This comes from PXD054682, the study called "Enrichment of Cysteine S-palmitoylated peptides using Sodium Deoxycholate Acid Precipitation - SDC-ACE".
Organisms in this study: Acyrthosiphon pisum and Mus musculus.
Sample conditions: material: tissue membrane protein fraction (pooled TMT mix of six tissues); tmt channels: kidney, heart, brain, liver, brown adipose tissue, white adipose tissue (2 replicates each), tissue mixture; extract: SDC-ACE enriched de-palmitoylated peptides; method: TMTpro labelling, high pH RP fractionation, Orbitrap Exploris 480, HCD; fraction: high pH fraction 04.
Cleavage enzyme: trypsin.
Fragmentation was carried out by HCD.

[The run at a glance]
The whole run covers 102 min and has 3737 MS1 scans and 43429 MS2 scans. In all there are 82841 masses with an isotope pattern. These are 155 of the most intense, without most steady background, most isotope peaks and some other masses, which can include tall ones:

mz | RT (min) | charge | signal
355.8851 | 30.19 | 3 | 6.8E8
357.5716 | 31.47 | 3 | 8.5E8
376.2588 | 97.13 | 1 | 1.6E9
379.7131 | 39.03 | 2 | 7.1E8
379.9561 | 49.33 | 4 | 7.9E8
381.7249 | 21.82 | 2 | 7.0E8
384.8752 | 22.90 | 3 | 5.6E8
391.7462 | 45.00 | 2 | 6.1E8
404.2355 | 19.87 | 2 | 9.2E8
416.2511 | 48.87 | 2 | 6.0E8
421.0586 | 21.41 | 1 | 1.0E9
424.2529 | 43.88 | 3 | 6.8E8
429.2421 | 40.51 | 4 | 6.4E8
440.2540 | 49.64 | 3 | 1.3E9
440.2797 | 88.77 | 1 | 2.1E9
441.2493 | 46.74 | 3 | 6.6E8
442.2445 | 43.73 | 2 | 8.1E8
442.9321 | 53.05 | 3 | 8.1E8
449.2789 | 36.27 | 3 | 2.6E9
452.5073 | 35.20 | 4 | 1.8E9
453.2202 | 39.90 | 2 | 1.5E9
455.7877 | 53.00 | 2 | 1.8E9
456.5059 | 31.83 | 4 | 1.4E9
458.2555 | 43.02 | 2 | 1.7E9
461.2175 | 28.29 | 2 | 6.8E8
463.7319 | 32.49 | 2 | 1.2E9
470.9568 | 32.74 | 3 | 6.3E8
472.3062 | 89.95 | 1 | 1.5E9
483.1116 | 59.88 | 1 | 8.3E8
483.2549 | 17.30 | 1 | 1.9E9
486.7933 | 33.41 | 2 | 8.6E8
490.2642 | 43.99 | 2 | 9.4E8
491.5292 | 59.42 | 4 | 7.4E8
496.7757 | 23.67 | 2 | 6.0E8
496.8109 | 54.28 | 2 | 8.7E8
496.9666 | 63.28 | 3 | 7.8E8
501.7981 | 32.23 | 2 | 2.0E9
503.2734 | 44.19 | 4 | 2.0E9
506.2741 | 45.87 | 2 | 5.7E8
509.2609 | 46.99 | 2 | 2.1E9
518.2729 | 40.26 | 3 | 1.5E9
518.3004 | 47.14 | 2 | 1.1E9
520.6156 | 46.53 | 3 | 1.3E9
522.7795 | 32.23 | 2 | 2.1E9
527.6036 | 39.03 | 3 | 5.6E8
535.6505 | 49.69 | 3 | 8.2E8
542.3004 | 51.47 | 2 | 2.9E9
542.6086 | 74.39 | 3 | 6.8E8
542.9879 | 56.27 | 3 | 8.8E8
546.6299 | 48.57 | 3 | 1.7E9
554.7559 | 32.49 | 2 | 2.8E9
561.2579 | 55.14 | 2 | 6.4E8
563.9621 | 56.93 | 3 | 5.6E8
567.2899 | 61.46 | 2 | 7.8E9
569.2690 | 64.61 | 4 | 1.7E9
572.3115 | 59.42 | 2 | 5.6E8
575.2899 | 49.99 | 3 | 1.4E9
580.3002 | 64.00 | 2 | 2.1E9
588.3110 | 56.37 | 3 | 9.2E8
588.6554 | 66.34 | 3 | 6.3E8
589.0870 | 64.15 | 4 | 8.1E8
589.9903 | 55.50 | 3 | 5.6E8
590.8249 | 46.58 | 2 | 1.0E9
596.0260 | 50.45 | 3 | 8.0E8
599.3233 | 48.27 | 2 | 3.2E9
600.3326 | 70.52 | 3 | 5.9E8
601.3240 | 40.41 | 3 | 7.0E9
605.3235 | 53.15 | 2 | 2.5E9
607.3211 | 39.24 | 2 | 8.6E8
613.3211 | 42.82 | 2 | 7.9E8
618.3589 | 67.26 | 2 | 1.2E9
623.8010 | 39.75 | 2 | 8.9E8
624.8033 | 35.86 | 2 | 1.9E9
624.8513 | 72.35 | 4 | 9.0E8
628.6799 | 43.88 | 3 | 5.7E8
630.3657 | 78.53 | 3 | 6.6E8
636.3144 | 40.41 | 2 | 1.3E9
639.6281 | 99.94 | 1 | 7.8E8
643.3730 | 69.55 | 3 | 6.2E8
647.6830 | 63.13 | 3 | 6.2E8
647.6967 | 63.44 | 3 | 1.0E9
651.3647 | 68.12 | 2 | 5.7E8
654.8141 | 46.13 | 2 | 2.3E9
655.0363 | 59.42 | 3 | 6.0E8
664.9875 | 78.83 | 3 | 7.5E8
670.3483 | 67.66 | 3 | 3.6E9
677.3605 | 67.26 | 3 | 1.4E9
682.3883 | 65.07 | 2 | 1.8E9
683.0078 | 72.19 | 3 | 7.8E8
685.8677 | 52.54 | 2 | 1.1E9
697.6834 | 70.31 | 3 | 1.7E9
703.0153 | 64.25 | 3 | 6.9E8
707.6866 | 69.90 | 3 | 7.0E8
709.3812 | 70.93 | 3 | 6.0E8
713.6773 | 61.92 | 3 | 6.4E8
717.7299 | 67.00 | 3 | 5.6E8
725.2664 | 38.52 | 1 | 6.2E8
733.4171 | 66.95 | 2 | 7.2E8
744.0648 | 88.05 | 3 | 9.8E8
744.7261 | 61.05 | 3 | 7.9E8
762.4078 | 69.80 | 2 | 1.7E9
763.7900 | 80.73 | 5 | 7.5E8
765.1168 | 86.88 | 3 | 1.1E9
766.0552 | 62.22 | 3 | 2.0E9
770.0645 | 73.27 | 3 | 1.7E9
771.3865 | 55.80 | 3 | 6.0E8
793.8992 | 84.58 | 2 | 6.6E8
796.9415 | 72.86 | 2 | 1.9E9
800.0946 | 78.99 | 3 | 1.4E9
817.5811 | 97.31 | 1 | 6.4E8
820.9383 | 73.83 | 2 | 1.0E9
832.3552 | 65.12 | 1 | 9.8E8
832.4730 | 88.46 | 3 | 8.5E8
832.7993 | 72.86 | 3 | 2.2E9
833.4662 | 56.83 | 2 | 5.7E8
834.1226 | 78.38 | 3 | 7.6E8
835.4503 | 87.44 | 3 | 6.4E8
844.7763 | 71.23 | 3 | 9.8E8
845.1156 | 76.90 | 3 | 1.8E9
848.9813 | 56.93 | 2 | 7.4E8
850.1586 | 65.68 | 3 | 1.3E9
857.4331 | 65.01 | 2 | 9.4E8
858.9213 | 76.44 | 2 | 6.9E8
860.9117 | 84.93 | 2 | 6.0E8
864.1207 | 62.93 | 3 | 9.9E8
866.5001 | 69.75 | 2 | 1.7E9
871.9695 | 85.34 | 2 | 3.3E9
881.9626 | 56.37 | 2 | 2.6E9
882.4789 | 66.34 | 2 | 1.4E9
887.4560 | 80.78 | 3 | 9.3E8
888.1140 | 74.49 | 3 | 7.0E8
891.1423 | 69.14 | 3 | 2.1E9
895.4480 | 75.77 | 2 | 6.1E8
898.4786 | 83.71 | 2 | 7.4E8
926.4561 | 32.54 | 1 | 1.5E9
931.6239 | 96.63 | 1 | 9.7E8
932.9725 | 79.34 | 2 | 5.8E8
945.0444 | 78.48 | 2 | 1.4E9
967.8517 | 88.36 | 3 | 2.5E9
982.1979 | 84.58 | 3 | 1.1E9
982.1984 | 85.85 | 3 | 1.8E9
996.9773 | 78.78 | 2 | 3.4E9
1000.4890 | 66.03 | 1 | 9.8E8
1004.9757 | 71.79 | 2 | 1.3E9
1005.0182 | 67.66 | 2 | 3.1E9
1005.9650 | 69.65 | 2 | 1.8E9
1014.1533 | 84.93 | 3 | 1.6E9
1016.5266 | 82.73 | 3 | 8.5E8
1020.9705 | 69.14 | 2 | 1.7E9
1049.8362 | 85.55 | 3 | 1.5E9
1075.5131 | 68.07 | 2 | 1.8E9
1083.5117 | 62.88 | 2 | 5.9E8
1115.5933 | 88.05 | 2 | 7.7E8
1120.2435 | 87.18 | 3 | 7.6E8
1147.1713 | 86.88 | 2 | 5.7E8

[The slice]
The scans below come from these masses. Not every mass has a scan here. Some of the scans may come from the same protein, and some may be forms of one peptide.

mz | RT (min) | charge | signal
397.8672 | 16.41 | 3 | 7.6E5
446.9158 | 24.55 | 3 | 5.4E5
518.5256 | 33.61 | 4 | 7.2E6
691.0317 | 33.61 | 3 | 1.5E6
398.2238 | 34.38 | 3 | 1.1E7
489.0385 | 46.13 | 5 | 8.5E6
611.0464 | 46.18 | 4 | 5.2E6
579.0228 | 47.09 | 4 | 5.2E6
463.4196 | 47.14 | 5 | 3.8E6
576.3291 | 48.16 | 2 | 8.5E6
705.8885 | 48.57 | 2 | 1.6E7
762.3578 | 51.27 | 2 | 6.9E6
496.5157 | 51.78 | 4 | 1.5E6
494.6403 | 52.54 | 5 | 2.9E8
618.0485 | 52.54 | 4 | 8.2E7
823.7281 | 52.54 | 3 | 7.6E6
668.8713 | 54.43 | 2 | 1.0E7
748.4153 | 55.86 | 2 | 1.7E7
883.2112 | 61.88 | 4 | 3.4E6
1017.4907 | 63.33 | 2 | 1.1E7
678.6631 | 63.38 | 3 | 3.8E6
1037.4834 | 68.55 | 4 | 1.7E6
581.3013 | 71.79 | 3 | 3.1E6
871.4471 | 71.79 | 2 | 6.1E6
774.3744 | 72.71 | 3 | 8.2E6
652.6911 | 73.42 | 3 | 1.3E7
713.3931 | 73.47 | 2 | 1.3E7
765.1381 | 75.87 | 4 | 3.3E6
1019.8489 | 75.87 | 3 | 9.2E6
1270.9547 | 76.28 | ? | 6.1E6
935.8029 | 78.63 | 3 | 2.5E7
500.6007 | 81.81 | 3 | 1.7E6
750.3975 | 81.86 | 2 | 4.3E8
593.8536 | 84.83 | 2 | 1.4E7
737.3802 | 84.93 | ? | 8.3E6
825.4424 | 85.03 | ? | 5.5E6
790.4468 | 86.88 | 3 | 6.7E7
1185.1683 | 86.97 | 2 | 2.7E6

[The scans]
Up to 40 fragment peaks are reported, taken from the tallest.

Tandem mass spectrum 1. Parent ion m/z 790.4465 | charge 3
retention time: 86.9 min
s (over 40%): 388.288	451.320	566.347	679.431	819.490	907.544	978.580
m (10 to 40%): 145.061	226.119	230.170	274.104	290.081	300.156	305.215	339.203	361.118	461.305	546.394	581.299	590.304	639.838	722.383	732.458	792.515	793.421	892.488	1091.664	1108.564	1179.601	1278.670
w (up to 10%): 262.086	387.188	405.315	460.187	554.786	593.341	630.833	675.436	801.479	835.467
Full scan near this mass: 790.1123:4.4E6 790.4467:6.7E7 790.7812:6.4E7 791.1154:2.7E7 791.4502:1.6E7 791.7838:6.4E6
Fragment ions: 451.320 y1; 566.347 y2; 679.431 y3; 792.515 y4; 907.544 y5; 978.580 y6; 1091.664 y7; 145.061 b2; 274.104 b3; 387.188 b4; 819.490 b5; 1108.564 b7; 554.786 b7^2; 1179.601 b8; 590.304 b8^2; 1278.670 b9; 639.838 b9^2; 801.479 b5-H2O; 581.299 b8-H2O^2; 630.833 b9-H2O^2; 262.086 int(C[Carbamidomethyl]E-CO); 290.081 int(C[Carbamidomethyl]E); 300.156 int(GEL); 361.118 int(C[Carbamidomethyl]EA); 460.187 int(C[Carbamidomethyl]EAV); 546.394 int(LK[TMTpro]); 593.341 int(K[TMTpro]C[Carbamidomethyl]); 675.436 int(ELK[TMTpro]); 722.383 int(K[TMTpro]C[Carbamidomethyl]E); 732.458 int(GELK[TMTpro]); 793.421 int(K[TMTpro]C[Carbamidomethyl]EA); 835.467 int(ELK[TMTpro]C[Carbamidomethyl]); 305.215 tag ion
Candidate: SGELK[TMTpro]C[Carbamidomethyl]EAVIADILDK[TMTpro]
Confidence in the match: 99%
From: Peroxisomal multifunctional enzyme type 2 (Hsd17b4, P51660)

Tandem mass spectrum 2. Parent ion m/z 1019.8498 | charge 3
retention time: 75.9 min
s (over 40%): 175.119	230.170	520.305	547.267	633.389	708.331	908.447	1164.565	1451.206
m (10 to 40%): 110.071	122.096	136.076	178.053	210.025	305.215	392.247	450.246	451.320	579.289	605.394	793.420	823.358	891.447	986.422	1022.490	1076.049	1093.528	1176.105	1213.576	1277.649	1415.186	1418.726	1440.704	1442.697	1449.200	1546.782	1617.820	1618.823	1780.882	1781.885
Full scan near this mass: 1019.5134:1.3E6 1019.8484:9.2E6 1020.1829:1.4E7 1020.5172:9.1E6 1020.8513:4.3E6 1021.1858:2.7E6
Fragment ions: 175.119 y1; 450.246 y3; 579.289 y4; 708.331 y5; 823.358 y6; 986.422 y7; 1418.726 y8; 1546.782 y9; 1617.820 y10; 1780.882 y11; 392.247 b1; 520.305 b2; 633.389 b3; 793.420 b4; 908.447 b5; 1022.490 b6; 1093.528 b7; 1164.565 b8; 1277.649 b9; 1440.704 b10; 605.394 a3; 136.076 immonium Y; 305.215 tag ion; 1618.823 y10+i; 1781.885 y11+i
Candidate: [TMTpro]-SQIC[Carbamidomethyl]DNAALYAQK[TMTpro]YDEEFQR
Confidence in the match: 99%
From: Exportin-2 (Cse1l, Q9ERK4)

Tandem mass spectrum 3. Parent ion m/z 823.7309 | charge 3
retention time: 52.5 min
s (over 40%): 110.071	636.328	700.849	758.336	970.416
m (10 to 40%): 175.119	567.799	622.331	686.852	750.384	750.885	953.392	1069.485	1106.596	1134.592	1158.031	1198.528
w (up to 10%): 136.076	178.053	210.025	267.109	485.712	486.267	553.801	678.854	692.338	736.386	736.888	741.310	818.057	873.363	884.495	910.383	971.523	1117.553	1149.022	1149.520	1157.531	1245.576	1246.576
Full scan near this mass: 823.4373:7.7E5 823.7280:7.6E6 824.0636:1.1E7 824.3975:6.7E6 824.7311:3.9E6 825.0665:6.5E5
Fragment ions: 175.119 y1; 758.336 y6; 873.363 y7; 970.416 y8; 485.712 y8^2; 1069.485 y9; 1198.528 y10; 884.495 b4; 971.523 b5; 486.267 b5^2; 1134.592 b6; 567.799 b6^2; 636.328 b7^2; 700.849 b8^2; 750.384 b9^2; 741.310 y6-NH3; 953.392 y8-NH3; 692.338 b8-NH3^2; 1106.596 a6; 818.057 prec-NH3^3; 267.109 int(HE); 110.071 immonium H; 136.076 immonium Y; 750.885 b9^2+i
Candidate: [TMTpro]-RFFESYHEVPDGTQC[Carbamidomethyl]HR
Confidence in the match: 99%
From: NADH dehydrogenase [ubiquinone] 1 alpha subcomplex subunit 11 (Ndufa11, Q9D8B4)

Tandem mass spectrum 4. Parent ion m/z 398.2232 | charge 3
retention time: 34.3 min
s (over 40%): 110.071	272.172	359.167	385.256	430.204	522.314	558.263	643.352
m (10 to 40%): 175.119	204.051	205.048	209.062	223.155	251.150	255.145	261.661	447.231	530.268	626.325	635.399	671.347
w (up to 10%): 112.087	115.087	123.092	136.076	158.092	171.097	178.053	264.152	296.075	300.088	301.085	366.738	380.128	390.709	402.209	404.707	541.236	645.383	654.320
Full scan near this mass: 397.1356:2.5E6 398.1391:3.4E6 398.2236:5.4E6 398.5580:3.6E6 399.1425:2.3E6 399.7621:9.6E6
Fragment ions: 175.119 y1; 272.172 y2; 385.256 y3; 522.314 y4; 261.661 y4^2; 635.399 y5; 359.167 b3; 430.204 b4; 558.263 b5; 671.347 b6; 404.707 b7^2; 158.092 y1-NH3; 255.145 y2-NH3; 541.236 b5-NH3; 654.320 b6-NH3; 402.209 a4; 530.268 a5; 643.352 a6; 223.155 int(IH-CO); 251.150 int(IH); 110.071 immonium H; 112.087 immonium R-NH3
Candidate: RSDAQIHIPR
Confidence in the match: 99%
From: Alpha-1-antitrypsin 1-4 (Serpina1d, Q00897)

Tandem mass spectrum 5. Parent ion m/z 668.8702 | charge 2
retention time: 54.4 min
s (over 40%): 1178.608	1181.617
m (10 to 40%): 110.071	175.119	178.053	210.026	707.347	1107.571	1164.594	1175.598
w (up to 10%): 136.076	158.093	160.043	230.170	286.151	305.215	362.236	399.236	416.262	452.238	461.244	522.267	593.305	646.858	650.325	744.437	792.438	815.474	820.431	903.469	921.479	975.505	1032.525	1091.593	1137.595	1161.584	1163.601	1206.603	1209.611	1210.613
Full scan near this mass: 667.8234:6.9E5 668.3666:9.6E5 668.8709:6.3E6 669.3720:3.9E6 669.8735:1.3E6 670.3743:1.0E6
Fragment ions: 175.119 y1; 416.262 y4; 744.437 y8; 815.474 y9; 975.505 y10; 362.236 b1; 522.267 b2; 593.305 b3; 650.325 b4; 707.347 b5; 820.431 b6; 921.479 b7; 1091.593 b9; 158.093 y1-NH3; 286.151 y3-NH3; 399.236 y4-NH3; 903.469 b7-H2O; 792.438 a6; 305.215 tag ion
Candidate: [TMTpro]-GC[Carbamidomethyl]AGGLTLGAR
Confidence in the match: 99%
From: NADH dehydrogenase [ubiquinone] 1 alpha subcomplex subunit 11 (Ndufa11, Q9D8B4)

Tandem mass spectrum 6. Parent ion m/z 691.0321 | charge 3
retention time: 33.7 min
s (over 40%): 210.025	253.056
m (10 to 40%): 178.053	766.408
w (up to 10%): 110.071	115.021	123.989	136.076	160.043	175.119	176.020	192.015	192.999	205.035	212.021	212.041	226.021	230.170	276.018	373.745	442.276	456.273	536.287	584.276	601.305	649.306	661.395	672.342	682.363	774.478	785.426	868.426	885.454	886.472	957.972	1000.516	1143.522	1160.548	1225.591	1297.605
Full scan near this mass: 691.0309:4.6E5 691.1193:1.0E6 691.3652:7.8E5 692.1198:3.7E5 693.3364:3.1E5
Fragment ions: 175.119 y1; 601.305 y6; 672.342 y7; 785.426 y8; 886.472 y9; 1000.516 y10; 1160.548 y11; 1297.605 y12; 649.306 y12^2; 661.395 b3; 774.478 b4; 456.273 b5^2; 536.287 b6^2; 584.276 y6-NH3; 1143.522 y11-NH3; 110.071 immonium H
Candidate: [TMTpro]-KNNIHC[Carbamidomethyl]NTIAPNAGSR
Confidence in the match: 80%
Close rivals: K[TMTpro]NNIHC[Carbamidomethyl]NTIAPNAGSR [15%]
The doubt is over which residue is modified.
From: Peroxisomal multifunctional enzyme type 2 (Hsd17b4, P51660)

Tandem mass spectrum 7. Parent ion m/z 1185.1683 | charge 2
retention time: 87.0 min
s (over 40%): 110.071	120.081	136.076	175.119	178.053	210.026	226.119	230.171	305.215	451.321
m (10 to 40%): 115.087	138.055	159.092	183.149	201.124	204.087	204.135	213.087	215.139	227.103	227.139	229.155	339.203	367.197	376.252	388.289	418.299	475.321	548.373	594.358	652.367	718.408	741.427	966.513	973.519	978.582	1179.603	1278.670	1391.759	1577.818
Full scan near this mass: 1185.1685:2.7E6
Same neutral mass as scan 1, at another charge and at about the same time. The peaks in common include scan 1's b8, b9, y1 and y6.
Fragment ions: 451.321 y1; 978.582 y6; 1179.603 b8; 1278.670 b9; 1391.759 b10; 1577.818 b12; 305.215 tag ion
Candidate: SGELK[TMTpro]C[Carbamidomethyl]EAVIADILDK[TMTpro]
Confidence in the match: 80%
Close rivals: anything else [20%]
From: Peroxisomal multifunctional enzyme type 2 (Hsd17b4, P51660), if the peptide is right

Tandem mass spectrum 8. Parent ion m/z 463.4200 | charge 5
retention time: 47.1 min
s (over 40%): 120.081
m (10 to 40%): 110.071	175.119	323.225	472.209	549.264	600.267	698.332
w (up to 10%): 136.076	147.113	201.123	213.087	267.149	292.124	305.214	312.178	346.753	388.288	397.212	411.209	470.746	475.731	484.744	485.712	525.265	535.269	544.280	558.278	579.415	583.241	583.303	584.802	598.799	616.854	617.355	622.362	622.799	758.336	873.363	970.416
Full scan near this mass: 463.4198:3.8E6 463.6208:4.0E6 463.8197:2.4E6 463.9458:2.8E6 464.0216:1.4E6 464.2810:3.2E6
Relative to scan 3, the neutral mass is about 156.11 Da lighter. Recurring here: scan 3's y1, y6, y7, y8 and y8^2. Moved by the same mass, divided by the ion's charge: scan 3's b7^2 to 558.278 (b6^2 here), b8^2 to 622.799 (b7^2 here).
Fragment ions: 175.119 y1; 312.178 y2; 472.209 y3; 600.267 y4; 758.336 y6; 873.363 y7; 970.416 y8; 485.712 y8^2; 558.278 b6^2; 622.799 b7^2; 583.241 y4-NH3; 292.124 y4-NH3^2; 213.087 int(PD); 110.071 immonium H; 120.081 immonium F; 136.076 immonium Y; 305.214 tag ion
Candidate: [TMTpro]-FFESYHEVPDGTQC[Carbamidomethyl]HR
Confidence in the match: 99%
From: NADH dehydrogenase [ubiquinone] 1 alpha subcomplex subunit 11 (Ndufa11, Q9D8B4)

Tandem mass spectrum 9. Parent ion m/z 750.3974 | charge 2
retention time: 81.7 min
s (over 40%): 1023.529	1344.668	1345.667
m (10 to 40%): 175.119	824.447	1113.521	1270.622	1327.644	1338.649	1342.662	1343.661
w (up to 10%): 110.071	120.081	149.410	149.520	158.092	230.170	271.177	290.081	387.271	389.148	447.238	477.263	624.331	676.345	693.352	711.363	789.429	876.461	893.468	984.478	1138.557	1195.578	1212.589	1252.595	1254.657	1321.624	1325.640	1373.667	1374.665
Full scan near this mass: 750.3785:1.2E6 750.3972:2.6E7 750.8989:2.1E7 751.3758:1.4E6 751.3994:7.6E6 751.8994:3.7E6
Fragment ions: 175.119 y1; 387.271 y3; 676.345 y5; 789.429 y6; 876.461 y7; 1023.529 y8; 1138.557 y9; 477.263 b2; 624.331 b3; 711.363 b4; 824.447 b5; 984.478 b6; 1113.521 b7; 1212.589 b8; 158.092 y1-NH3; 271.177 y2-NH3; 693.352 b4-H2O; 389.148 int(C[Carbamidomethyl]EV); 120.081 immonium F
Candidate: [TMTpro]-GDFSLC[Carbamidomethyl]EVLR
Confidence in the match: 99%
From: Threonine synthase-like 2 (Thnsl2, Q80W22)

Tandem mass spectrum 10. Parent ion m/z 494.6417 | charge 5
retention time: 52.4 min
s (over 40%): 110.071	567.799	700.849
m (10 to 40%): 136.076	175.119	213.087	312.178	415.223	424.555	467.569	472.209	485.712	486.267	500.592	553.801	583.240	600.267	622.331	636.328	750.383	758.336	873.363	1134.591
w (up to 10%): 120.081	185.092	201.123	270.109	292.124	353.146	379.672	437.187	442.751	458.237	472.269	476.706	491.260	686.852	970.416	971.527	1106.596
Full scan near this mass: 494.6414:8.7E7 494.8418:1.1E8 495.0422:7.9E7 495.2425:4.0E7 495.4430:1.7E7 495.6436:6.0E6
The same neutral mass as scan 3, at another charge and at about the same time. Shared peaks include that scan's b7^2, b8^2, b9^2, y1, y6, y7, y8 and y8^2.
Fragment ions: 175.119 y1; 312.178 y2; 472.209 y3; 600.267 y4; 758.336 y6; 379.672 y6^2; 873.363 y7; 437.187 y7^2; 970.416 y8; 485.712 y8^2; 442.751 b4^2; 971.527 b5; 486.267 b5^2; 1134.591 b6; 567.799 b6^2; 636.328 b7^2; 424.555 b7^3; 700.849 b8^2; 467.569 b8^3; 750.383 b9^2; 500.592 b9^3; 583.240 y4-NH3; 292.124 y4-NH3^2; 476.706 y8-H2O^2; 1106.596 a6; 185.092 int(PD-CO); 213.087 int(PD); 270.109 int(PDG); 110.071 immonium H; 120.081 immonium F; 136.076 immonium Y
Candidate: [TMTpro]-RFFESYHEVPDGTQC[Carbamidomethyl]HR
Confidence in the match: 99%
From: NADH dehydrogenase [ubiquinone] 1 alpha subcomplex subunit 11 (Ndufa11, Q9D8B4)

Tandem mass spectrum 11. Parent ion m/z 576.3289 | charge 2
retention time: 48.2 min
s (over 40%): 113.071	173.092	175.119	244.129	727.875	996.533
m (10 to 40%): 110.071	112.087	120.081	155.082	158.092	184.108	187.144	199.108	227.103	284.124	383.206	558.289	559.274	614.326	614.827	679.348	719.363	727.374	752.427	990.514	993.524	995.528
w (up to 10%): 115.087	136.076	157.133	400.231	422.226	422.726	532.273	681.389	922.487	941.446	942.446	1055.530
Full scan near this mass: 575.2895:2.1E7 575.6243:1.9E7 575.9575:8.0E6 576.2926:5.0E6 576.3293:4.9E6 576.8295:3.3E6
Fragment ions: 175.119 y1; 400.231 y4; 681.389 b4; 752.427 b5; 158.092 y1-NH3; 383.206 y4-NH3; 112.087 immonium R-NH3; 120.081 immonium F
Candidate: [TMTpro]-FATGAPGAR
Confidence in the match: 90%
From: E3 ubiquitin-protein ligase TM129 (Tmem129, Q8K304)

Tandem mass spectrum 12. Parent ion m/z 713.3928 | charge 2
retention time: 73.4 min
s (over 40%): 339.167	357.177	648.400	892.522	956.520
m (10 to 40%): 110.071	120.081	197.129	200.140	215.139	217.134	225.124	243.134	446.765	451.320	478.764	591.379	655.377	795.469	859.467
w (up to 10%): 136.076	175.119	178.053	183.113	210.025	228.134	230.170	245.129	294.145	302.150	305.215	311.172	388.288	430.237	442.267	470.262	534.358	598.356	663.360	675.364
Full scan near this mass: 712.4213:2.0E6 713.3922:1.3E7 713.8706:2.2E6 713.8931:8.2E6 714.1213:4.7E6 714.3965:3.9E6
Fragment ions: 451.320 y1; 598.356 y2; 655.377 y3; 859.467 y5; 430.237 y5^2; 956.520 y6; 478.764 y6^2; 243.134 b2; 357.177 b3; 470.262 b4; 534.358 y2-CH4SO; 591.379 y3-CH4SO; 648.400 y4-CH4SO; 795.469 y5-CH4SO; 892.522 y6-CH4SO; 446.765 y6-CH4SO^2; 225.124 b2-H2O; 339.167 b3-H2O; 215.139 a2; 442.267 a4; 200.140 int(LN-CO); 217.134 int(PF-CO); 228.134 int(LN); 245.129 int(PF); 302.150 int(PFG); 120.081 immonium F; 305.215 tag ion
Candidate: ELNLPFGGM[Oxidation]K[TMTpro]
Confidence in the match: 99%
From: 2-aminomuconic semialdehyde dehydrogenase (Aldh8a1, Q8BH00)

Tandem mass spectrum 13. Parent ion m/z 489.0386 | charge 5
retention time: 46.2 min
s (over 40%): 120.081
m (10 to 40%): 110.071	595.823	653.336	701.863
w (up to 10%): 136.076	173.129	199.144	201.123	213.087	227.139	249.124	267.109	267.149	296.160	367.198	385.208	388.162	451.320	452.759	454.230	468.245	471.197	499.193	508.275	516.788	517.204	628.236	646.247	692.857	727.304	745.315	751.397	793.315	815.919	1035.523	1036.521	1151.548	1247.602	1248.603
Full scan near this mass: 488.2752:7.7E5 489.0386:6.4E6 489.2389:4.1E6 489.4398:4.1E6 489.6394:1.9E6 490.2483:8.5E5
Fragment ions: 451.320 y1; 452.759 y4^2; 516.788 y5^2; 595.823 y7^2; 653.336 y8^2; 701.863 y9^2; 468.245 y9^3; 751.397 y10^2; 815.919 y11^2; 508.275 y5-NH3^2; 692.857 y9-H2O^2; 267.149 a2; 213.087 int(PD); 267.109 int(HE); 388.162 int(SYH); 517.204 int(ESYH); 110.071 immonium H; 120.081 immonium F; 136.076 immonium Y
Candidate: FFESYHEVPDGTQC[Carbamidomethyl]HRK[TMTpro]
Confidence in the match: 99%
From: NADH dehydrogenase [ubiquinone] 1 alpha subcomplex subunit 11 (Ndufa11, Q9D8B4)

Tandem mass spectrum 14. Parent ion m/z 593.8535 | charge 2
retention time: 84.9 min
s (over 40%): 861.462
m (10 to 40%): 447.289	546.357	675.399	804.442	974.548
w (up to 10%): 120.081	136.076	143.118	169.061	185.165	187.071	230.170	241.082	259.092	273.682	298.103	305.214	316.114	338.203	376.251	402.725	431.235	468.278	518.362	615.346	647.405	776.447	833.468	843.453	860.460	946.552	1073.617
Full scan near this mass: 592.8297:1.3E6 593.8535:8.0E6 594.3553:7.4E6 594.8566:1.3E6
Fragment ions: no assignments
Candidate: unknown

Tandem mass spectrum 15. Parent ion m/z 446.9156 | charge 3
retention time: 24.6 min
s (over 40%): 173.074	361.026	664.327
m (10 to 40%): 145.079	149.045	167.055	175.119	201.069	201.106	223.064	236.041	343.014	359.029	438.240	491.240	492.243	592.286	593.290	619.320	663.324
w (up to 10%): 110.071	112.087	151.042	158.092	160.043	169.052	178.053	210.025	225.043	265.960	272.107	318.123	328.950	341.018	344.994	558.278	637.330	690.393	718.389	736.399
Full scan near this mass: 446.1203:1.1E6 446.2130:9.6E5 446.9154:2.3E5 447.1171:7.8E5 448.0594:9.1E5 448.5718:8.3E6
Fragment ions: no assignments
Candidate: no reliable match

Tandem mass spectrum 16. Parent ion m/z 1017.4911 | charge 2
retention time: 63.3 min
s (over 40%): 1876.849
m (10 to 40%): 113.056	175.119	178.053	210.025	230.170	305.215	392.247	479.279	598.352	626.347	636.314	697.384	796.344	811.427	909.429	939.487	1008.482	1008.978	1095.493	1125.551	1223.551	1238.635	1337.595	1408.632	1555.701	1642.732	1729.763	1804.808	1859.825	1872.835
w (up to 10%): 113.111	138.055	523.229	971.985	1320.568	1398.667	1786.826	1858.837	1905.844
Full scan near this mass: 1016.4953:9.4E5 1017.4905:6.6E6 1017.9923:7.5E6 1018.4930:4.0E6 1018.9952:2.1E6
Fragment ions: 175.119 y1; 523.229 y4; 636.314 y5; 796.344 y6; 909.429 y7; 1095.493 y9; 1223.551 y10; 1337.595 y11; 1408.632 y12; 1555.701 y13; 1642.732 y14; 392.247 b1; 479.279 b2; 626.347 b3; 697.384 b4; 811.427 b5; 939.487 b6; 1125.551 b8; 1238.635 b9; 1398.667 b10; 1320.568 y11-NH3; 598.352 a3; 1008.482 prec-H2O^2; 1008.978 prec-NH3^2; 305.215 tag ion
Candidate: [TMTpro]-SSFANQGEIC[Carbamidomethyl]LC[Carbamidomethyl]TSR
Confidence in the match: 99%
From: 2-aminomuconic semialdehyde dehydrogenase (Aldh8a1, Q8BH00)

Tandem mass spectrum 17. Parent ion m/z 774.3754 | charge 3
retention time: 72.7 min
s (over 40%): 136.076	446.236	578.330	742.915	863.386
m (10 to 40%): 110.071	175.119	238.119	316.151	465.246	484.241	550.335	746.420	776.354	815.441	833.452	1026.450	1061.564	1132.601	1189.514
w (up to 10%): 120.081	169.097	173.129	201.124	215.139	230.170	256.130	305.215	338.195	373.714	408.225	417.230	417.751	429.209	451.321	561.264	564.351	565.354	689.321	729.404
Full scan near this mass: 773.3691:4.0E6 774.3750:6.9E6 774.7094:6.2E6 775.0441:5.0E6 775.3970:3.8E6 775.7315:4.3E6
Fragment ions: 175.119 y1; 446.236 y4; 561.264 y5; 689.321 y6; 776.354 y7; 863.386 y8; 1026.450 y9; 1189.514 y10; 465.246 b1; 578.330 b2; 746.420 b4; 833.452 b5; 1061.564 b7; 1132.601 b8; 429.209 y4-NH3; 815.441 b5-H2O; 550.335 a2; 169.097 int(PA); 173.129 int(SL-CO); 201.124 int(SL); 238.119 int(PAS-H2O); 256.130 int(PAS); 316.151 int(SLD); 484.241 int(PASLD); 136.076 immonium Y; 305.215 tag ion
Candidate: [TMTpro]-C[Carbamidomethyl]IPASLDAYYSSQDPSSR
Confidence in the match: 99%
From: Neuronal vesicle trafficking-associated protein 2 (Nsg2, P47759)

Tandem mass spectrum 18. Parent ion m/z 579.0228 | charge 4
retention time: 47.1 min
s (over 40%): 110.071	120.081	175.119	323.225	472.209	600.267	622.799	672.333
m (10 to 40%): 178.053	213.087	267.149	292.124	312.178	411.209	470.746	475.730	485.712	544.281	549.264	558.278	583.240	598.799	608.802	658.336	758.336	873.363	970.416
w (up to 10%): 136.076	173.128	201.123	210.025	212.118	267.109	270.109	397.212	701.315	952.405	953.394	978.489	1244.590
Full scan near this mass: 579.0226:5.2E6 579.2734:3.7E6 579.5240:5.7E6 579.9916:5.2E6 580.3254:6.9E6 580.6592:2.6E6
The same neutral mass as scan 8, in a different charge state and at about the same time. Recurring here: that scan's y1, y2, y3, y4, y6, y7, y8 and y8^2.
Fragment ions: 175.119 y1; 312.178 y2; 472.209 y3; 600.267 y4; 701.315 y5; 758.336 y6; 873.363 y7; 970.416 y8; 485.712 y8^2; 978.489 b5; 558.278 b6^2; 1244.590 b7; 622.799 b7^2; 672.333 b8^2; 583.240 y4-NH3; 292.124 y4-NH3^2; 952.405 y8-H2O; 953.394 y8-NH3; 213.087 int(PD); 267.109 int(HE); 270.109 int(PDG); 110.071 immonium H; 120.081 immonium F; 136.076 immonium Y
Candidate: [TMTpro]-FFESYHEVPDGTQC[Carbamidomethyl]HR
Confidence in the match: 99%
From: NADH dehydrogenase [ubiquinone] 1 alpha subcomplex subunit 11 (Ndufa11, Q9D8B4)

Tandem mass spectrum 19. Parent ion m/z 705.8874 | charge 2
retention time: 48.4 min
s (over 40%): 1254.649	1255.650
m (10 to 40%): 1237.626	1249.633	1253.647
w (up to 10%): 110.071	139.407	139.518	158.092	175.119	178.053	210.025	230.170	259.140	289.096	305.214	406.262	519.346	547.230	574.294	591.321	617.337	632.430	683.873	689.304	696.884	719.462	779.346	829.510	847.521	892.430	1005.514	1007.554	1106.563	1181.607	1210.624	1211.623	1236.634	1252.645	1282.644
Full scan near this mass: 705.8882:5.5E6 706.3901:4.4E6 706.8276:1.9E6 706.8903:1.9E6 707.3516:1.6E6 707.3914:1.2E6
Fragment ions: 175.119 y1; 779.346 y6; 892.430 y7; 1005.514 y8; 406.262 b1; 519.346 b2; 632.430 b3; 719.462 b4; 847.521 b5; 1007.554 b6; 158.092 y1-NH3; 259.140 y2-NH3; 547.230 y4-NH3; 829.510 b5-H2O; 696.884 prec-H2O^2; 305.214 tag ion
Candidate: [TMTpro]-TLISQC[Carbamidomethyl]QTR
Confidence in the match: 99%
From: Dedicator of cytokinesis protein 4 (Dock4, P59764)

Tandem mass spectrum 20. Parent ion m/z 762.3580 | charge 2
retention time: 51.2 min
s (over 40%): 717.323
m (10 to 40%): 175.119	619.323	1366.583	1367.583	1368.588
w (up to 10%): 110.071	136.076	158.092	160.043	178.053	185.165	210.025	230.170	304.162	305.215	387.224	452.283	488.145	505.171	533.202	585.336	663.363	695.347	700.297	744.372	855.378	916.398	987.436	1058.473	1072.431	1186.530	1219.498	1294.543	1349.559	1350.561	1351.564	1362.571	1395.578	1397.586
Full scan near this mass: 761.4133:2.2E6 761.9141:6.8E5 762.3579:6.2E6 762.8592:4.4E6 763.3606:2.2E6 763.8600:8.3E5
Fragment ions: 175.119 y1; 695.347 y6; 855.378 y7; 1072.431 y9; 452.283 b1; 916.398 b5; 987.436 b6; 1058.473 b7; 1186.530 b8; 158.092 y1-NH3; 136.076 immonium Y; 305.215 tag ion
Candidate: [TMTpro]-FGC[Carbamidomethyl]C[Carbamidomethyl]SAAQYR
Confidence in the match: 90%
From: Diacylglycerol lipase-beta (Daglb, Q91WC9)

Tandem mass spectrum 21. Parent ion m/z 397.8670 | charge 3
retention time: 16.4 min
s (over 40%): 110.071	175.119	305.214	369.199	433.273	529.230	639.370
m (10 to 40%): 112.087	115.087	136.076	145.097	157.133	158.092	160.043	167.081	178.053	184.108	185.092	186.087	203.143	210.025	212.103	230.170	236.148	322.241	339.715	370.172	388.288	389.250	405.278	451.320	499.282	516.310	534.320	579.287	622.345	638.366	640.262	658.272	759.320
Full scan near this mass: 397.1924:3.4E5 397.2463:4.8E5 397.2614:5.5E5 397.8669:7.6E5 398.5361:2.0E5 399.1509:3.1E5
Fragment ions: 175.119 y1; 369.199 y3; 529.230 y4; 658.272 y5; 759.320 y6; 433.273 b1; 534.320 b2; 158.092 y1-NH3; 640.262 y5-H2O; 516.310 b2-H2O; 405.278 a1; 110.071 immonium H; 112.087 immonium R-NH3; 305.214 tag ion
Candidate: [TMTpro]-QTEC[Carbamidomethyl]GHR
Confidence in the match: 99%
From: TNF receptor-associated factor 3 (Traf3, Q60803)

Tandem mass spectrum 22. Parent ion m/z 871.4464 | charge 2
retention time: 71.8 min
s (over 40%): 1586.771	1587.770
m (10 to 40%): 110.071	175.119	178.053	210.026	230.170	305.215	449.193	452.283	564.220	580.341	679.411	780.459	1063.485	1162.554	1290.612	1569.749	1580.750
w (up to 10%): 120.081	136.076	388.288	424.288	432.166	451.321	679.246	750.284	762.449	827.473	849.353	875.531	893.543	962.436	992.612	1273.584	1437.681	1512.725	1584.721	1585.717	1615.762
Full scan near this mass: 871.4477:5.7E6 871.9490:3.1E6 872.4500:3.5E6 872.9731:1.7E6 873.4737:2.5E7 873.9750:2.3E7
Fragment ions: 175.119 y1; 449.193 y3; 564.220 y4; 679.246 y5; 750.284 y6; 849.353 y7; 962.436 y8; 1063.485 y9; 1162.554 y10; 1290.612 y11; 452.283 b1; 580.341 b2; 679.411 b3; 780.459 b4; 893.543 b5; 992.612 b6; 432.166 y3-NH3; 1273.584 y11-NH3; 762.449 b4-H2O; 875.531 b5-H2O; 424.288 a1; 120.081 immonium F; 305.215 tag ion
Candidate: [TMTpro]-FQVTIVADDNC[Carbamidomethyl]R
Confidence in the match: 99%
From: Popeye domain-containing protein 1 (Popdc1, Q9ES83)

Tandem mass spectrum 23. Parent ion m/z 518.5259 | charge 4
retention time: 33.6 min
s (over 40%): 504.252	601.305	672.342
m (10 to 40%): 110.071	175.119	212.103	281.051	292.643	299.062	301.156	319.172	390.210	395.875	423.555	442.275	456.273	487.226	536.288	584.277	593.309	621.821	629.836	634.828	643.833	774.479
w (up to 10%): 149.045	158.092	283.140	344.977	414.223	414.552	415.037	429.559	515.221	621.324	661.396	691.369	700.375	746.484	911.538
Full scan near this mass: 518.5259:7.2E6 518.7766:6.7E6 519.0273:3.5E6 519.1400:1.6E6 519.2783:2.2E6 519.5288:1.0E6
Fragment ions: 175.119 y1; 319.172 y3; 390.210 y4; 504.252 y5; 601.305 y6; 301.156 y6^2; 672.342 y7; 661.396 b3; 774.479 b4; 911.538 b5; 456.273 b5^2; 536.288 b6^2; 593.309 b7^2; 395.875 b7^3; 643.833 b8^2; 429.559 b8^3; 700.375 b9^2; 158.092 y1-NH3; 487.226 y5-NH3; 584.277 y6-NH3; 292.643 y6-NH3^2; 634.828 b8-H2O^2; 691.369 b9-H2O^2; 746.484 a4; 212.103 int(PN); 283.140 int(APN); 110.071 immonium H
Candidate: K[TMTpro]NNIHC[Carbamidomethyl]NTIAPNAGSR
Confidence in the match: 65%
Close rivals: [TMTpro]-KNNIHC[Carbamidomethyl]NTIAPNAGSR [30%]
The doubt is over which residue is modified.
From: Peroxisomal multifunctional enzyme type 2 (Hsd17b4, P51660)

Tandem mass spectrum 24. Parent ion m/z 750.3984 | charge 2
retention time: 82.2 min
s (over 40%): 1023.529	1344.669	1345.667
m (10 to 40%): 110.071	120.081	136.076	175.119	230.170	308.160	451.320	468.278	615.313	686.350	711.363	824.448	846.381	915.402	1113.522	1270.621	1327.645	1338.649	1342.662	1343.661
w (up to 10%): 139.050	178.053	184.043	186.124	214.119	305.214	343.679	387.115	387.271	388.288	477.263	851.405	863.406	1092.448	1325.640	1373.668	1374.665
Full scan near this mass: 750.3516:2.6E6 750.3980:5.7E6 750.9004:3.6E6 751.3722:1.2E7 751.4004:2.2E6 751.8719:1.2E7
The same precursor as scan 9. The peaks in common include that scan's b2, b4, b5, b7, y1, y3 and y8.
Fragment ions: 175.119 y1; 387.271 y3; 1023.529 y8; 477.263 b2; 711.363 b4; 824.448 b5; 1113.522 b7; 120.081 immonium F; 305.214 tag ion
Candidate: [TMTpro]-GDFSLC[Carbamidomethyl]EVLR
Confidence in the match: 99%
From: Threonine synthase-like 2 (Thnsl2, Q80W22)

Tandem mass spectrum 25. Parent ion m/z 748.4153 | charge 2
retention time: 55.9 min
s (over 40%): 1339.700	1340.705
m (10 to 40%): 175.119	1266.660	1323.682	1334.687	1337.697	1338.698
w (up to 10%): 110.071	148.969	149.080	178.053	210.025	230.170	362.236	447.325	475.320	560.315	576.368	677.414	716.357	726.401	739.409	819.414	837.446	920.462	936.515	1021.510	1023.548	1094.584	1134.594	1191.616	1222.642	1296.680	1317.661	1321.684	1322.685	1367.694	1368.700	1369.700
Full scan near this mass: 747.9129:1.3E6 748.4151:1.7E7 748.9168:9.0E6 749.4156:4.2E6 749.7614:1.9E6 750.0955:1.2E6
Fragment ions: 175.119 y1; 560.315 y5; 819.414 y7; 920.462 y8; 1021.510 y9; 1134.594 y10; 362.236 b1; 475.320 b2; 576.368 b3; 677.414 b4; 837.446 b5; 936.515 b6; 1023.548 b7; 1094.584 b8; 1222.642 b9; 447.325 a2; 739.409 prec-H2O^2
Candidate: [TMTpro]-GLTTC[Carbamidomethyl]VSAQVR
Confidence in the match: 99%
From: NADH dehydrogenase [ubiquinone] 1 alpha subcomplex subunit 11 (Ndufa11, Q9D8B4)

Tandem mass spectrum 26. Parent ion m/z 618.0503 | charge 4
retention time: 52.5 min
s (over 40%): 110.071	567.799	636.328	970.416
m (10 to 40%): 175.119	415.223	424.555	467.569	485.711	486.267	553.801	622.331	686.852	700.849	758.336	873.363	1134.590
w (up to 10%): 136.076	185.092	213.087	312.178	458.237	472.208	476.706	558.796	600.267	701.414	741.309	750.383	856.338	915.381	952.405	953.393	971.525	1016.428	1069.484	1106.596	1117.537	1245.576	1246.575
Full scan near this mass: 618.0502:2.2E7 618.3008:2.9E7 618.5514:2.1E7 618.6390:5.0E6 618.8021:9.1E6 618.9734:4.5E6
Same neutral mass as scan 10, at another charge and at about the same time. The peaks in common include that scan's y1, y2, y3, y4, y6, y7, y8 and y8^2.
Fragment ions: 175.119 y1; 312.178 y2; 472.208 y3; 600.267 y4; 758.336 y6; 873.363 y7; 970.416 y8; 485.711 y8^2; 1069.484 y9; 971.525 b5; 486.267 b5^2; 1134.590 b6; 567.799 b6^2; 636.328 b7^2; 424.555 b7^3; 700.849 b8^2; 467.569 b8^3; 750.383 b9^2; 741.309 y6-NH3; 856.338 y7-NH3; 952.405 y8-H2O; 953.393 y8-NH3; 476.706 y8-H2O^2; 558.796 b6-H2O^2; 1106.596 a6; 185.092 int(PD-CO); 213.087 int(PD); 110.071 immonium H; 136.076 immonium Y
Candidate: [TMTpro]-RFFESYHEVPDGTQC[Carbamidomethyl]HR
Confidence in the match: 99%
From: NADH dehydrogenase [ubiquinone] 1 alpha subcomplex subunit 11 (Ndufa11, Q9D8B4)

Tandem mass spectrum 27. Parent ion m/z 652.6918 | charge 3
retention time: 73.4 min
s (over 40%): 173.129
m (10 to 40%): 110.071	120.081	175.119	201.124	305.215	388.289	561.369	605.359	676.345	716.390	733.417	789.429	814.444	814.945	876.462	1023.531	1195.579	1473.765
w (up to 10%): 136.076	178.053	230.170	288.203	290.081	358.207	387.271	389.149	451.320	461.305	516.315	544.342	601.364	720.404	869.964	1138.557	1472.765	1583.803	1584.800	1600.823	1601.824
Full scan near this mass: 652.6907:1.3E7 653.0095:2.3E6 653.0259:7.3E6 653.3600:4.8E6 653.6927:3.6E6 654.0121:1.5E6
Relative to scan 24, the neutral mass is about 456.27 Da heavier. Recurring here: scan 24's y1, y3 and y8.
Fragment ions: 175.119 y1; 288.203 y2; 387.271 y3; 516.315 y4; 676.345 y5; 789.429 y6; 876.462 y7; 1023.531 y8; 1138.557 y9; 1195.579 y10; 814.444 y11^2; 201.124 b2; 869.964 y12-NH3^2; 173.129 a2; 290.081 int(C[Carbamidomethyl]E); 389.149 int(C[Carbamidomethyl]EV); 561.369 int(QK[TMTpro]); 605.359 int(K[TMTpro]GD); 733.417 int(QK[TMTpro]GD); 120.081 immonium F; 305.215 tag ion; 814.945 y11^2+i
Candidate: TVQK[TMTpro]GDFSLC[Carbamidomethyl]EVLR
Confidence in the match: 99%
From: Threonine synthase-like 2 (Thnsl2, Q80W22)

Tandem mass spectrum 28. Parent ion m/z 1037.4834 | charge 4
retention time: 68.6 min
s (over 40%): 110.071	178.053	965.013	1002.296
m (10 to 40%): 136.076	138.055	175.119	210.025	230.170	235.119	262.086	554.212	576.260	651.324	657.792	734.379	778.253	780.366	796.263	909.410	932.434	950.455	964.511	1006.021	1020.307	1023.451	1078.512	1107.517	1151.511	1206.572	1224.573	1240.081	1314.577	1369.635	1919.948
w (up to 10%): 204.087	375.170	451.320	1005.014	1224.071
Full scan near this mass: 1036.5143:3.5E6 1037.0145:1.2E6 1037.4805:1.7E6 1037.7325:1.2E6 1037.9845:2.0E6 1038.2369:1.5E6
Fragment ions: 175.119 y1; 734.379 y7; 950.455 y9; 1078.512 y10; 1206.572 y11; 1369.635 y12; 1224.071 y22^2; 651.324 b2; 780.366 b3; 909.410 b4; 1023.451 b5; 1151.511 b6; 1314.577 b7; 110.071 immonium H; 136.076 immonium Y; 1224.573 y22^2+i
Candidate: [TMTpro]-C[Carbamidomethyl]WEENQYLLC[Carbamidomethyl]PHSATAVNYHYQQTDSGQSSIR
Confidence in the match: 90%
From: Threonine synthase-like 2 (Thnsl2, Q80W22)

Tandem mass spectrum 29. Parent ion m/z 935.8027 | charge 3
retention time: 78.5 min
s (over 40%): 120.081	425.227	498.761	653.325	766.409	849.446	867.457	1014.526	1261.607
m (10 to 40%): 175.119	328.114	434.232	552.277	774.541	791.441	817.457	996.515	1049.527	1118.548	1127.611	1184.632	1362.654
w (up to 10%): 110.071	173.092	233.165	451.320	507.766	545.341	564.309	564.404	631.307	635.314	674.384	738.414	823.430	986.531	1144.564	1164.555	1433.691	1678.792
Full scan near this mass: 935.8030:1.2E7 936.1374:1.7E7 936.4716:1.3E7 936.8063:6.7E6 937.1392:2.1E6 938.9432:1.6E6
Fragment ions: 175.119 y1; 766.409 b4; 996.515 b6; 1049.527 y9-H2O; 1678.792 y15-NH3; 738.414 a4; 120.081 immonium F
Candidate: [TMTpro]-GQFEMVIPTEDSVITEM[Oxidation]TSTLR at M+1
Confidence in the match: 60%
Close rivals: anything else [40%]
From: Dedicator of cytokinesis protein 4 (Dock4, P59764), if the peptide is right

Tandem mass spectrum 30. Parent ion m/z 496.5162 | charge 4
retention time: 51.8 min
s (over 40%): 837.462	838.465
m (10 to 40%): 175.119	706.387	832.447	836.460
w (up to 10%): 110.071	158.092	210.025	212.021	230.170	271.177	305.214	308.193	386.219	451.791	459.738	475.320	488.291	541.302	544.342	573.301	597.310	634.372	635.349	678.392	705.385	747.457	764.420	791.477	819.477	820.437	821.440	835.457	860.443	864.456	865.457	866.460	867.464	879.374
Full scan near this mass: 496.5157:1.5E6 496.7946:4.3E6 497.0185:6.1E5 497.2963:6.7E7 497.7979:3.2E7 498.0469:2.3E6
Fragment ions: 175.119 y1; 597.310 y5; 634.372 b3; 386.219 b4^2; 459.738 b5^2; 573.301 b7^2; 158.092 y1-NH3; 820.437 y7-H2O; 110.071 immonium H; 305.214 tag ion
Candidate: [TMTpro]-LTN[Deamidated]HM[Oxidation]INLQPSHTR
Confidence in the match: 55%
Close rivals: anything else [45%]
From: NADH-ubiquinone oxidoreductase chain 4 (Mtnd4, P03911), if the peptide is right

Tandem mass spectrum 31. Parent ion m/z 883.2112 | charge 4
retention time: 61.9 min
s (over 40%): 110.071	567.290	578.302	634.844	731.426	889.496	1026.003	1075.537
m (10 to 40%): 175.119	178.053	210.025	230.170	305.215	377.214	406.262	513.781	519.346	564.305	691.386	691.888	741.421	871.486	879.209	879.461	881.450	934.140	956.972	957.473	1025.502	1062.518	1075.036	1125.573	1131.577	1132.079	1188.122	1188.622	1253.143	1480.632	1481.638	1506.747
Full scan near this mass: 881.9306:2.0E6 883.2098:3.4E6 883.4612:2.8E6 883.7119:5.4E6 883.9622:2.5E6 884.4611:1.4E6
Fragment ions: 175.119 y1; 377.214 y3; 1062.518 y9; 1480.632 y12; 956.972 y13^2; 1025.502 y14^2; 1075.036 y15^2; 1131.577 y16^2; 1188.122 y17^2; 406.262 b1; 519.346 b2; 731.426 b4; 889.496 b6; 513.781 b7^2; 578.302 b8^2; 634.844 b9^2; 691.386 b10^2; 871.486 b6-H2O; 110.071 immonium H; 305.215 tag ion; 691.888 b10^2+i; 957.473 y13^2+i; 1026.003 y14^2+i; 1075.537 y15^2+i; 1481.638 y12+i
Candidate: [TMTpro]-TLPDGTHELIVHK[TMTpro]C[Carbamidomethyl]EENTNLQDTTR
Confidence in the match: 99%
From: Dedicator of cytokinesis protein 4 (Dock4, P59764)

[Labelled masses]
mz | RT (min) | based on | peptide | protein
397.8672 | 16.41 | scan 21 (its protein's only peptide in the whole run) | [TMTpro]-QTEC[Carbamidomethyl]GHR | Traf3 (rests on one peptide)
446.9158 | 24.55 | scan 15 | unknown | -
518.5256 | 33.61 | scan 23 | K[TMTpro]NNIHC[Carbamidomethyl]NTIAPNAGSR (site uncertain) | Hsd17b4
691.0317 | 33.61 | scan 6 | [TMTpro]-KNNIHC[Carbamidomethyl]NTIAPNAGSR (site uncertain) | Hsd17b4
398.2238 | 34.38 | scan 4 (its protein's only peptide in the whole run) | RSDAQIHIPR | Serpina1d (rests on one peptide)
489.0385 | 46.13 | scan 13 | FFESYHEVPDGTQC[Carbamidomethyl]HRK[TMTpro] | Ndufa11
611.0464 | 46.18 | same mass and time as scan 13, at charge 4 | FFESYHEVPDGTQC[Carbamidomethyl]HRK[TMTpro] | Ndufa11
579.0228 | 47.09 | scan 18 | [TMTpro]-FFESYHEVPDGTQC[Carbamidomethyl]HR | Ndufa11
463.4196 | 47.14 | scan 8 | [TMTpro]-FFESYHEVPDGTQC[Carbamidomethyl]HR | Ndufa11
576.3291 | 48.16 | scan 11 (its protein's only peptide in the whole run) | [TMTpro]-FATGAPGAR | Tmem129 (rests on one peptide)
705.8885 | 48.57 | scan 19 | [TMTpro]-TLISQC[Carbamidomethyl]QTR | Dock4
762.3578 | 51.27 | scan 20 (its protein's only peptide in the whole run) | [TMTpro]-FGC[Carbamidomethyl]C[Carbamidomethyl]SAAQYR | Daglb (rests on one peptide)
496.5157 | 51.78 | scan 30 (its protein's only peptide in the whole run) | [TMTpro]-LTN[Deamidated]HM[Oxidation]INLQPSHTR (uncertain) | Mtnd4, if the peptide is right (rests on one peptide)
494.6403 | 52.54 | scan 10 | [TMTpro]-RFFESYHEVPDGTQC[Carbamidomethyl]HR | Ndufa11
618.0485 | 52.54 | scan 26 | [TMTpro]-RFFESYHEVPDGTQC[Carbamidomethyl]HR | Ndufa11
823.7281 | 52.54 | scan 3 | [TMTpro]-RFFESYHEVPDGTQC[Carbamidomethyl]HR | Ndufa11
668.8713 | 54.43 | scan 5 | [TMTpro]-GC[Carbamidomethyl]AGGLTLGAR | Ndufa11
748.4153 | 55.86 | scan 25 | [TMTpro]-GLTTC[Carbamidomethyl]VSAQVR | Ndufa11
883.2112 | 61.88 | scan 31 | [TMTpro]-TLPDGTHELIVHK[TMTpro]C[Carbamidomethyl]EENTNLQDTTR | Dock4
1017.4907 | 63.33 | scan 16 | [TMTpro]-SSFANQGEIC[Carbamidomethyl]LC[Carbamidomethyl]TSR | Aldh8a1
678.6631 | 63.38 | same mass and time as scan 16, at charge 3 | [TMTpro]-SSFANQGEIC[Carbamidomethyl]LC[Carbamidomethyl]TSR | Aldh8a1
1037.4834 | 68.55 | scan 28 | [TMTpro]-C[Carbamidomethyl]WEENQYLLC[Carbamidomethyl]PHSATAVNYHYQQTDSGQSSIR | Thnsl2
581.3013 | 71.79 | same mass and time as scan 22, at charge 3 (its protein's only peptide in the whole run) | [TMTpro]-FQVTIVADDNC[Carbamidomethyl]R | Popdc1 (rests on one peptide)
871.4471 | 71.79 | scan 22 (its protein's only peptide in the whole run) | [TMTpro]-FQVTIVADDNC[Carbamidomethyl]R | Popdc1 (rests on one peptide)
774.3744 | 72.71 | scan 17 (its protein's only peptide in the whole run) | [TMTpro]-C[Carbamidomethyl]IPASLDAYYSSQDPSSR | Nsg2 (rests on one peptide)
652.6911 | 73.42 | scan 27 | TVQK[TMTpro]GDFSLC[Carbamidomethyl]EVLR | Thnsl2
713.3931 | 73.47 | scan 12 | ELNLPFGGM[Oxidation]K[TMTpro] | Aldh8a1
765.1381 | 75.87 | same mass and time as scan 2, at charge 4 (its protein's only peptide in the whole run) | [TMTpro]-SQIC[Carbamidomethyl]DNAALYAQK[TMTpro]YDEEFQR | Cse1l (rests on one peptide)
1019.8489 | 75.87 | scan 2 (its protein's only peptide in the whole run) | [TMTpro]-SQIC[Carbamidomethyl]DNAALYAQK[TMTpro]YDEEFQR | Cse1l (rests on one peptide)
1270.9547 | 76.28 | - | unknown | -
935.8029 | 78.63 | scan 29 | [TMTpro]-GQFEMVIPTEDSVITEM[Oxidation]TSTLR at M+1 (uncertain) | Dock4, if the peptide is right
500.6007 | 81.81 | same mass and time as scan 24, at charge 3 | [TMTpro]-GDFSLC[Carbamidomethyl]EVLR | Thnsl2
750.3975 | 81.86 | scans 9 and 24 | [TMTpro]-GDFSLC[Carbamidomethyl]EVLR | Thnsl2
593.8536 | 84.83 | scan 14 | unknown | -
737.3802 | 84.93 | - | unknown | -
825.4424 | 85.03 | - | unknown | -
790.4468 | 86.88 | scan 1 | SGELK[TMTpro]C[Carbamidomethyl]EAVIADILDK[TMTpro] | Hsd17b4
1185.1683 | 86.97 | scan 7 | SGELK[TMTpro]C[Carbamidomethyl]EAVIADILDK[TMTpro] (uncertain) | Hsd17b4, if the peptide is right

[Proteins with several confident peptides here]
- Scans 1, 6 and 23: 2 peptides of Peroxisomal multifunctional enzyme type 2 (Hsd17b4, P51660). These scans cover residues 184-199 and 419-434 of its 735 residues. Scan 7 may belong here too.
- Scans 3, 5, 8, 10, 13, 18, 25 and 26: 5 peptides of NADH dehydrogenase [ubiquinone] 1 alpha subcomplex subunit 11 (Ndufa11, Q9D8B4). These scans cover residues 4-21, 71-81 and 94-104 of its 141 residues.
- Scans 9, 24, 27 and 28: 3 peptides of Threonine synthase-like 2 (Thnsl2, Q80W22). These scans cover residues 294-307 and 381-412 of its 483 residues.
- Scans 12 and 16: 2 peptides of 2-aminomuconic semialdehyde dehydrogenase (Aldh8a1, Q8BH00). These scans cover residues 278-292 and 452-461 of its 487 residues.
- Scans 19 and 31: 2 peptides of Dedicator of cytokinesis protein 4 (Dock4, P59764). These scans cover residues 517-541 and 1494-1502 of its 1978 residues. Scan 29 may belong here too.